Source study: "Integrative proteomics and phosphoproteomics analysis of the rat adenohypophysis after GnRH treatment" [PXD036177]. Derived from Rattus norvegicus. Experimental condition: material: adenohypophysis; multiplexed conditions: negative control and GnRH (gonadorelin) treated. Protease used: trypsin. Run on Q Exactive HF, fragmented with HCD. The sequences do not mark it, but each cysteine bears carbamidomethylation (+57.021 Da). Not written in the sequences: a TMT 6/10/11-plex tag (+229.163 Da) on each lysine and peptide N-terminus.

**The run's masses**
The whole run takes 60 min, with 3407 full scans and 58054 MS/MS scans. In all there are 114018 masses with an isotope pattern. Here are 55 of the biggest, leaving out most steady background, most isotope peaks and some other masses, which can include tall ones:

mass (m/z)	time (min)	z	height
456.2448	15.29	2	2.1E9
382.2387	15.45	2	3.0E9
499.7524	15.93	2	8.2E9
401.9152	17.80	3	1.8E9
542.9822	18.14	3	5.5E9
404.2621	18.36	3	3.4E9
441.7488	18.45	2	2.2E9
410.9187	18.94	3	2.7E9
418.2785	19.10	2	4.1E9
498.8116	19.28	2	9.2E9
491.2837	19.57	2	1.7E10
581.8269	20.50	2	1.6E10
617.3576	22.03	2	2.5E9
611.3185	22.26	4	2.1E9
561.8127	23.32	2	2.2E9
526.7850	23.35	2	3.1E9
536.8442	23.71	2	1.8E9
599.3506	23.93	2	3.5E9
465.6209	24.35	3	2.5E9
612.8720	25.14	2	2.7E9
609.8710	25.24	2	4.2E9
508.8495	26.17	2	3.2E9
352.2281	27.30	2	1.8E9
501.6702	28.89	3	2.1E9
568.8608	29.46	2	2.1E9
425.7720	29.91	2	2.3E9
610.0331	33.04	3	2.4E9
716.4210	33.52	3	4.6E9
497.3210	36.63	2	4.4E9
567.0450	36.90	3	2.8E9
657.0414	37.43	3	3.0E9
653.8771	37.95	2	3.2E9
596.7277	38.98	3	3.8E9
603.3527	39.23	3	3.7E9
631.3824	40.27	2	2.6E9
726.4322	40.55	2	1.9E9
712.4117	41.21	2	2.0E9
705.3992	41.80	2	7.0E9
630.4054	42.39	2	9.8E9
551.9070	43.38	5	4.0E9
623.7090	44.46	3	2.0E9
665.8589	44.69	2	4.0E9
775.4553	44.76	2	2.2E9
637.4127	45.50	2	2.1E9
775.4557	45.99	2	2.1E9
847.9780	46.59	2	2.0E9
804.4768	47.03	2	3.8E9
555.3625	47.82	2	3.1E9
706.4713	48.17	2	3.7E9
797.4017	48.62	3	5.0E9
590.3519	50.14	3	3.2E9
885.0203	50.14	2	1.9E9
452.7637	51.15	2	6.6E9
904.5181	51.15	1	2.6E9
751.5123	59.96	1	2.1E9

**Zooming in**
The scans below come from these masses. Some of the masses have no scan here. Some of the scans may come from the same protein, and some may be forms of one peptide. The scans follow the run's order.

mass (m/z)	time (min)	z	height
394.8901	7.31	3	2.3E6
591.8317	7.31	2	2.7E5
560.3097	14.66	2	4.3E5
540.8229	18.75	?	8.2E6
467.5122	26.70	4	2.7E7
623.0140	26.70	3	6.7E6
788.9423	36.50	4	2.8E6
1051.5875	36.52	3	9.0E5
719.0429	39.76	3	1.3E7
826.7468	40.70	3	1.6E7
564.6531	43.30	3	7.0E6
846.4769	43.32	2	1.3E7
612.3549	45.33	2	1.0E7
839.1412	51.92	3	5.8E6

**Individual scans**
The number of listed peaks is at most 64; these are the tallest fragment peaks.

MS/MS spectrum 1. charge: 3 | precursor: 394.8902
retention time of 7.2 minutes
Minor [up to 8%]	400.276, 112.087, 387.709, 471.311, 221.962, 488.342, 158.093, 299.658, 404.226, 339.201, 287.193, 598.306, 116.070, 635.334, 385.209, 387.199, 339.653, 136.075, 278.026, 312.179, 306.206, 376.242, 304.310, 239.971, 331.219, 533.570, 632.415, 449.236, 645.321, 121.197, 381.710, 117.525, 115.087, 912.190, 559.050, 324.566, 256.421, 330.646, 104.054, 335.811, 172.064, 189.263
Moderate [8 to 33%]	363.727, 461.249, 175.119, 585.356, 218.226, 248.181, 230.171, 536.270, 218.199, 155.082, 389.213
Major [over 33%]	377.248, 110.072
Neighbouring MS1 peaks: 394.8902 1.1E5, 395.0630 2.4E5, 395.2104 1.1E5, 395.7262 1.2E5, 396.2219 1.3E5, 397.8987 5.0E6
Interpreted peaks: 175.119 y1+, 404.226 y3+, 461.249 y4+, 598.306 y5+, 299.658 y5++, 287.193 b1+, 400.276 b2+, 471.311 b3+, 585.356 b4+, 158.093 y1-NH3+, 387.199 y3-NH3+, 381.710 b6-NH3++, 389.213 parent-NH3+++, 110.072 immonium H, 112.087 immonium R-NH3, 230.171 intact tag
Likeliest peptide: GLANHGQTR
Confidence: very high, 99%
From: Metastasis-associated protein MTA1 (Mta1, Q62599)

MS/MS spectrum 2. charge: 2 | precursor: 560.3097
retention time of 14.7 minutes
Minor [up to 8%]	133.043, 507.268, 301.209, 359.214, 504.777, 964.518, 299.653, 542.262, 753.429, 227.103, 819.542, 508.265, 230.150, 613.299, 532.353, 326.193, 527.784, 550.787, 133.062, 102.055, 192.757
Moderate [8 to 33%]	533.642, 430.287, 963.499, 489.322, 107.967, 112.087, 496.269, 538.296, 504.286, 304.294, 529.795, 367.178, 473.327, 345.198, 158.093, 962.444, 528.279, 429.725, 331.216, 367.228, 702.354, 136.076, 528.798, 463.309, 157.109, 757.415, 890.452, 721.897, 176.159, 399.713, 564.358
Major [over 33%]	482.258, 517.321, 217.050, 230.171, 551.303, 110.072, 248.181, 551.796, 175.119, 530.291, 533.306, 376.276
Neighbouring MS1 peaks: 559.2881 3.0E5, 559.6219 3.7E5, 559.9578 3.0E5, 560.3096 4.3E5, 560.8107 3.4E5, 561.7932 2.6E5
Interpreted peaks: none
Likeliest peptide: no peptide assigned

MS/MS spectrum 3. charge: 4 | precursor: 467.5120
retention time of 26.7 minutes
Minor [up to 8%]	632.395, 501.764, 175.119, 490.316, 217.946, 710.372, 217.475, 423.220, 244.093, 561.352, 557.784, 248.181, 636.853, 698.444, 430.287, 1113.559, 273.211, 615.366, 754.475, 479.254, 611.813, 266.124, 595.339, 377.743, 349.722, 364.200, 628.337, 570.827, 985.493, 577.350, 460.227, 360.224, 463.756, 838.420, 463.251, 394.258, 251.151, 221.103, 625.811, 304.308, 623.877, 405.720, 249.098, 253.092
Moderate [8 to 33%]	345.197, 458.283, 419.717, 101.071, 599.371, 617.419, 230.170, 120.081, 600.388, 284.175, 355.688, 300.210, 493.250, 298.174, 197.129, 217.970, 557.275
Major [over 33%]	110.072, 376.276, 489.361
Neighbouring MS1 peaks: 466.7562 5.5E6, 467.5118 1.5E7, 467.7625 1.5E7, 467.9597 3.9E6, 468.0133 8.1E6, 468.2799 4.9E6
Interpreted peaks: 376.276 y1+, 489.361 y2+, 617.419 y3+, 754.475 y4+, 377.743 y4++, 636.853 y8++, 345.197 b1+, 458.283 b2+, 595.339 b3+, 298.174 b3++, 710.372 b4+, 355.688 b4++, 838.420 b5+, 419.717 b5++, 985.493 b6+, 493.250 b6++, 1113.559 b7+, 557.275 b7++, 625.811 b8++, 460.227 b9+++, 600.388 y3-NH3+, 570.827 y7-NH3++, 628.337 y8-NH3++, 430.287 a2+, 463.251 parent-NH3++++, 244.093 internal DQ, 251.151 internal LH, 253.092 internal HD, 266.124 internal QH, 101.071 immonium Q, 110.072 immonium H, 120.081 immonium F, 230.170 intact tag
Likeliest peptide: DLHDQFQHQLK
Confidence: very high, 99%
From: Vacuolar protein sorting-associated protein 11 homolog (Vps11, D3ZTB4)

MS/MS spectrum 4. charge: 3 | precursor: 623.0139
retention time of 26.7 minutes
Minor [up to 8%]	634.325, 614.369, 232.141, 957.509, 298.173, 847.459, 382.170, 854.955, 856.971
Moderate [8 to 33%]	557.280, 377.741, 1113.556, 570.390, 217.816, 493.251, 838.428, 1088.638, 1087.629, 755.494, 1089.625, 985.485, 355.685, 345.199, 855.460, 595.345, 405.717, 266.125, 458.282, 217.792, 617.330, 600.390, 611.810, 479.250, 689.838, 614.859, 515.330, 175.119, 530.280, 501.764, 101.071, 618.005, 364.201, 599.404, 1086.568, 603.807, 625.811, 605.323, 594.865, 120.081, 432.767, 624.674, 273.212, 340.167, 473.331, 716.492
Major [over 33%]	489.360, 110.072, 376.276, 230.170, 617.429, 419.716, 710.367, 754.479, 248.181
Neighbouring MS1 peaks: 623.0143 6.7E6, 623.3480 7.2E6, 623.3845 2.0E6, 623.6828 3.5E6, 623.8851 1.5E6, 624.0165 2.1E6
The same neutral mass as scan 3, at another charge and at about the same time. Shared peaks include that scan's b6++, b7+, b7++, b8++, y1+, y2+, y4+ and y4++.
Interpreted peaks: 376.276 y1+, 489.360 y2+, 754.479 y4+, 377.741 y4++, 345.199 b1+, 458.282 b2+, 595.345 b3+, 298.173 b3++, 710.367 b4+, 355.685 b4++, 838.428 b5+, 419.716 b5++, 985.485 b6+, 493.251 b6++, 1113.556 b7+, 557.280 b7++, 625.811 b8++, 689.838 b9++, 599.404 y3-H2O+, 600.390 y3-NH3+, 617.330 parent-NH3+++, 266.125 internal QH, 101.071 immonium Q, 110.072 immonium H, 120.081 immonium F, 230.170 intact tag
Likeliest peptide: DLHDQFQHQLK
Confidence: very high, 99%
From: Vacuolar protein sorting-associated protein 11 homolog (Vps11, D3ZTB4)

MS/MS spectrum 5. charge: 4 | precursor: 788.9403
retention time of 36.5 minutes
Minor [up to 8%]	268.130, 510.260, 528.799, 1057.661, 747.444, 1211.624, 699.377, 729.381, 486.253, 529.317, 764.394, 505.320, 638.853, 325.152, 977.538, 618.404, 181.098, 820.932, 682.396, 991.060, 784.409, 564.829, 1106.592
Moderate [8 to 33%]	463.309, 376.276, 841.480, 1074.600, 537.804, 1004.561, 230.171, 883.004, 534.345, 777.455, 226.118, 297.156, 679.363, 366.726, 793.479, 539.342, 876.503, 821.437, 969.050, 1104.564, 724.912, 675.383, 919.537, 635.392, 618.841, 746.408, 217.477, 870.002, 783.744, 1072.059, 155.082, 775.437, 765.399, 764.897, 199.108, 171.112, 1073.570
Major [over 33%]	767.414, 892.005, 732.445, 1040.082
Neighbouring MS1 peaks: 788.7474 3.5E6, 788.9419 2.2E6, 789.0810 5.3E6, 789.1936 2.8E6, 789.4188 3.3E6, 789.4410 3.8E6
Interpreted peaks: 376.276 y1+, 463.309 y2+, 534.345 y3+, 635.392 y4+, 732.445 y5+, 366.726 y5++, 876.503 y7+, 1074.600 y9+, 537.804 y9++, 1057.661 b5+, 777.455 b10++, 841.480 b12++, 892.005 b13++, 969.050 b15++, 1004.561 b16++, 1040.082 b17++, 528.799 y9-H2O++, 1104.564 y22-NH3++, 883.004 b13-H2O++, 155.082 internal PG, 171.112 internal LG, 181.098 internal TP-H2O, 199.108 internal TP, 226.118 internal PGA, 297.156 internal PGAA, 230.171 intact tag
Likeliest peptide: ELVKEPLGNDGATPGAAPTSGPTASK
Confidence: very high, 99%
From: Vacuolar protein sorting-associated protein 11 homolog (Vps11, D3ZTB4)

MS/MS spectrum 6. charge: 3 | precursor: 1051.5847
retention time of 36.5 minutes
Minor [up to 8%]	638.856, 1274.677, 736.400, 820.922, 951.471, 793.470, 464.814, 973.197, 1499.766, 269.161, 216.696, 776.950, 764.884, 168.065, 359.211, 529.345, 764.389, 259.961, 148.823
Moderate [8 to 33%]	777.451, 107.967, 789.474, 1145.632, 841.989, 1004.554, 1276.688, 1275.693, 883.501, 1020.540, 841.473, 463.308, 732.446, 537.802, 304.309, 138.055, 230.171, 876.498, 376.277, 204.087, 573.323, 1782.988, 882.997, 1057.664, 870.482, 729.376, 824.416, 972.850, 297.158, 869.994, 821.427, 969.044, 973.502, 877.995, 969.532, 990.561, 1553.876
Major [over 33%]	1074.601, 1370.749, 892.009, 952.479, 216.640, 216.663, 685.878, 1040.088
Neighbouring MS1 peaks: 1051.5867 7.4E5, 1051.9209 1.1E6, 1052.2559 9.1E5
Same neutral mass as scan 5, in a different charge state and at about the same time. The peaks in common include that scan's b16++, b17++, y1+, y2+, y5+, y7+, y9+ and y9++.
Interpreted peaks: 376.277 y1+, 463.308 y2+, 732.446 y5+, 789.474 y6+, 876.498 y7+, 1074.601 y9+, 537.802 y9++, 1145.632 y10+, 573.323 y10++, 1370.749 y13+, 685.878 y13++, 736.400 y14++, 359.211 b1+, 464.814 b4++, 1057.664 b5+, 529.345 b5++, 1553.876 b10+, 777.451 b10++, 841.473 b12++, 1782.988 b13+, 892.009 b13++, 969.044 b15++, 1004.554 b16++, 1040.088 b17++, 882.997 b13-H2O++, 883.501 b13-NH3++, 297.158 internal PGAA, 230.171 intact tag
Likeliest peptide: ELVKEPLGNDGATPGAAPTSGPTASK
Confidence: very high, 99%
From: Vacuolar protein sorting-associated protein 11 homolog (Vps11, D3ZTB4)

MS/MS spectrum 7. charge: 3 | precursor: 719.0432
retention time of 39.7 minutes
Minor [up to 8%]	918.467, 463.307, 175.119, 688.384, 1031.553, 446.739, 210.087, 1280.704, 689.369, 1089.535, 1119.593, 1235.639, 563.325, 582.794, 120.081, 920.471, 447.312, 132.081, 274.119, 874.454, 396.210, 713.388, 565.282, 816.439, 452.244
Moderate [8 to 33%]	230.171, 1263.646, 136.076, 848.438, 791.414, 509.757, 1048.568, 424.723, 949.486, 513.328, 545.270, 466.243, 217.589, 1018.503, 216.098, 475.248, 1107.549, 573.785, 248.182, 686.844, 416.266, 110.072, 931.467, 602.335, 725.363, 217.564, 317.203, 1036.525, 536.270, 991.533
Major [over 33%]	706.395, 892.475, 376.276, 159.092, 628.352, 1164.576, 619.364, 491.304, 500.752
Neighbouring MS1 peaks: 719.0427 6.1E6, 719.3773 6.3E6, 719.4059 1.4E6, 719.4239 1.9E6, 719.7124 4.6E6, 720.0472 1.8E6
Interpreted peaks: 376.276 y1+, 491.304 y2+, 619.364 y3+, 706.395 y4+, 892.475 y5+, 446.739 y5++, 1048.568 y7+, 1119.593 y8+, 317.203 b1+, 513.328 b3+, 628.352 b4+, 791.414 b5+, 848.438 b6+, 949.486 b7+, 1036.525 b8+, 1107.549 b9+, 1164.576 b10+, 1263.646 b11+, 602.335 y3-NH3+, 688.384 y4-H2O+, 689.369 y4-NH3+, 931.467 b7-H2O+, 1018.503 b8-H2O+, 1089.535 b9-H2O+, 216.098 internal SQ, 274.119 internal WS, 136.076 immonium Y, 159.092 immonium W, 230.171 intact tag
Likeliest peptide: SPVDYGTSAGVWSQDK
Confidence: very high, 99%
From: a variant or close relative of YTH domain-containing family protein (Ythdf2, Q1JU70)

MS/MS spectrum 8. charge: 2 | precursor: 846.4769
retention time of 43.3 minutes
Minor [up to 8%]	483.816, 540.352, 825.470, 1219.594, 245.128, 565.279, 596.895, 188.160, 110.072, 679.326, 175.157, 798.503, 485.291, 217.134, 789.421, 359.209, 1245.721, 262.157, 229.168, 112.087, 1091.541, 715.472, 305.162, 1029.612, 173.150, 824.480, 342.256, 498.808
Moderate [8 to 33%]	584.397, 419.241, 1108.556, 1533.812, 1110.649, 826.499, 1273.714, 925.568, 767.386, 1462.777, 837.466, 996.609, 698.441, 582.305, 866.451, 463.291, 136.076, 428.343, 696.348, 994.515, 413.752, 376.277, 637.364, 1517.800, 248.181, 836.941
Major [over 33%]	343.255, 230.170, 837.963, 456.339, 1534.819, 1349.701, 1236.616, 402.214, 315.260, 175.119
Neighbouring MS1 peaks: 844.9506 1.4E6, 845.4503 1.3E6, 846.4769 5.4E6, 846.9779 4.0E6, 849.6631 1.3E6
Interpreted peaks: 175.119 y1+, 419.241 y3+, 582.305 y4+, 696.348 y5+, 767.386 y6+, 866.451 y7+, 994.515 y8+, 1108.556 y9+, 1236.616 y10+, 1349.701 y11+, 343.255 b1+, 456.339 b2+, 584.397 b3+, 698.441 b4+, 826.499 b5+, 925.568 b6+, 996.609 b7+, 1110.649 b8+, 1273.714 b9+, 305.162 y2-NH3+, 402.214 y3-NH3+, 565.279 y4-NH3+, 679.326 y5-NH3+, 1219.594 y10-NH3+, 315.260 a1+, 428.343 a2+, 798.503 a5+, 1245.721 a9+, 837.466 parent-H2O++, 837.963 parent-NH3++, 217.134 internal PF-CO, 245.128 internal PF, 112.087 immonium R-NH3, 136.076 immonium Y, 230.170 intact tag
Likeliest peptide: LIQNQVANYPFR
Confidence: very high, 99%
From: Lipase maturation factor 2 (Lmf2, A1L1J9)

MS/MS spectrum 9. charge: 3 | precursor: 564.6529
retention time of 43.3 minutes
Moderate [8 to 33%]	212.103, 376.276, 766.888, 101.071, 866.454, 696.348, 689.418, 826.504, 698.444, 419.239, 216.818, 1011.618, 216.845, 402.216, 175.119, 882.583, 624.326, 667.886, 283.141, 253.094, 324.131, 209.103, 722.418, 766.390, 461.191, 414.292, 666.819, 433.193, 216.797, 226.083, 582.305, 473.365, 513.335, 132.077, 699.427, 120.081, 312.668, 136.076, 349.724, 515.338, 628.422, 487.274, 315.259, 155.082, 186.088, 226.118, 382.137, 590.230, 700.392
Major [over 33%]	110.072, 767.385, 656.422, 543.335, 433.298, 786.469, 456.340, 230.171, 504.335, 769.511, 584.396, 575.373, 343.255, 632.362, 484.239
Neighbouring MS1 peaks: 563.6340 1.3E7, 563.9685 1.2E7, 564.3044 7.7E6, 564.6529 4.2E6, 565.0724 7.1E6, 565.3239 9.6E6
The same neutral mass as scan 8, at another charge and at about the same time. Recurring here: scan 8's b4+, b5+, y1+, y3+, y4+, y5+, y6+ and y7+.
Interpreted peaks: 175.119 y1+, 419.239 y3+, 582.305 y4+, 696.348 y5+, 767.385 y6+, 866.454 y7+, 343.255 b1+, 456.340 b2+, 584.396 b3+, 698.444 b4+, 826.504 b5+, 402.216 y3-NH3+, 283.141 y4-NH3++, 315.259 a1+, 101.071 immonium Q, 120.081 immonium F, 136.076 immonium Y, 230.171 intact tag
Likeliest peptide: LIQNQVANYPFR
Confidence: very high, 99%
From: Lipase maturation factor 2 (Lmf2, A1L1J9)

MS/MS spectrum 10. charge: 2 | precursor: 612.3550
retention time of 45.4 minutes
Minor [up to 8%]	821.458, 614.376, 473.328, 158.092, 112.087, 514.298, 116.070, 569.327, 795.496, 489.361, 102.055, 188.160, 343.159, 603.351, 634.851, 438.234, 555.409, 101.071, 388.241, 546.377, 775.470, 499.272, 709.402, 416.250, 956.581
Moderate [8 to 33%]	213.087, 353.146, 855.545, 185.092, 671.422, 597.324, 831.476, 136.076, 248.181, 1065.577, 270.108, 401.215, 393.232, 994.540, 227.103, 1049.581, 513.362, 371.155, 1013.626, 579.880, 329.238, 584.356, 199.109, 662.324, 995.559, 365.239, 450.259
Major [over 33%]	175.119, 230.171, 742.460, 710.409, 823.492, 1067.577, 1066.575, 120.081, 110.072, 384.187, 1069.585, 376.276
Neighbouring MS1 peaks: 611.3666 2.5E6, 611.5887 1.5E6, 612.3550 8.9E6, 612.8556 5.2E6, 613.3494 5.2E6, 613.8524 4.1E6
Interpreted peaks: 175.119 y1+, 401.215 y3+, 514.298 y4+, 831.476 y7+, 393.232 b1+, 450.259 b2+, 597.324 b3+, 710.409 b4+, 823.492 b5+, 1049.581 b7+, 158.092 y1-NH3+, 384.187 y3-NH3+, 365.239 a1+, 569.327 a3+, 795.496 a5+, 603.351 parent-H2O++, 102.055 immonium E, 112.087 immonium R-NH3, 120.081 immonium F, 136.076 immonium Y, 230.171 intact tag
Likeliest peptide: YGFLLPER
Confidence: very high, 99%
From: Carboxypeptidase B2 (Cpb2, Q9EQV9)

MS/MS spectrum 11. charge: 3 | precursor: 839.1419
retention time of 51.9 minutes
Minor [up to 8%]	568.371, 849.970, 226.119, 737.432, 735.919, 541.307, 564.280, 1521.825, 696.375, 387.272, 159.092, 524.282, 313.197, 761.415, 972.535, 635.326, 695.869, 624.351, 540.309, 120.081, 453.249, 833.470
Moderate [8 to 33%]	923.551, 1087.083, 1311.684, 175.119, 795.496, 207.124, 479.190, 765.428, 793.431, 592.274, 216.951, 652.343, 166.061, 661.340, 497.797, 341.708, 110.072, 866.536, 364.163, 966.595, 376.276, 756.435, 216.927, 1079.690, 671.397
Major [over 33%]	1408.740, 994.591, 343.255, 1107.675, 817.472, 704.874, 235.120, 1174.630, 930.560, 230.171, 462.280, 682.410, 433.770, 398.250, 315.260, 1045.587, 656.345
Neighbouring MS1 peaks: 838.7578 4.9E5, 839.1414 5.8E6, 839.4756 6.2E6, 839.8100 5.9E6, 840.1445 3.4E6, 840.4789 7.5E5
Interpreted peaks: 175.119 y1+, 387.272 y3+, 817.472 y6+, 930.560 y7+, 1045.587 y8+, 1174.630 y9+, 1311.684 y10+, 656.345 y10++, 1408.740 y11+, 704.874 y11++, 1521.825 y12+, 761.415 y12++, 1087.083 y20++, 343.255 b1+, 568.371 b3+, 682.410 b5+, 795.496 b6+, 866.536 b7+, 923.551 b8+, 994.591 b9+, 1107.675 b10+, 671.397 b12++, 735.919 b13++, 793.431 b14++, 849.970 b15++, 695.869 y11-H2O++, 315.260 a1+, 966.595 a9+, 833.470 parent-NH3+++, 207.124 internal PH-CO, 226.119 internal PQ, 235.120 internal PH, 364.163 internal PHE, 453.249 internal PQGGL, 479.190 internal PHED, 524.282 internal PQGGLA, 592.274 internal PHEDL, 110.072 immonium H, 120.081 immonium F, 159.092 immonium W, 230.171 intact tag, 696.375 y11-H2O++ isotope
Likeliest peptide: IPQGGLAGALPHEDLPFWLVR
Confidence: very high, 99%
From: Lipase maturation factor 2 (Lmf2, A1L1J9)

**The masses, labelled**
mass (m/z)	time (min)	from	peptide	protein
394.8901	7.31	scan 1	GLANHGQTR	Mta1
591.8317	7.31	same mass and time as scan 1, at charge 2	GLANHGQTR	Mta1
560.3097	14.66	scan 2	unassigned	-
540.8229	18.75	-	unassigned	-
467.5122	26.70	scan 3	DLHDQFQHQLK	Vps11
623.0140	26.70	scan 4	DLHDQFQHQLK	Vps11
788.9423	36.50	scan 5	ELVKEPLGNDGATPGAAPTSGPTASK	Vps11
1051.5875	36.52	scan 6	ELVKEPLGNDGATPGAAPTSGPTASK	Vps11
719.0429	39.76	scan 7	SPVDYGTSAGVWSQDK	a variant or close relative of Ythdf2
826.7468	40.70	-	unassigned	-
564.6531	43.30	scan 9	LIQNQVANYPFR	Lmf2
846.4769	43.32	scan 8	LIQNQVANYPFR	Lmf2
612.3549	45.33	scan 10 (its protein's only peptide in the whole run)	YGFLLPER	Cpb2 (rests on one peptide)
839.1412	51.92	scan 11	IPQGGLAGALPHEDLPFWLVR	Lmf2

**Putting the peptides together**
- Scans 3, 4, 5 and 6: 2 peptides of Vacuolar protein sorting-associated protein 11 homolog (Vps11, D3ZTB4). These scans cover residues 16-41 and 879-889 of its 941 residues.
- Scans 8, 9 and 11: 2 peptides of Lipase maturation factor 2 (Lmf2, A1L1J9). These scans cover residues 151-171 and 538-549 of its 702 residues.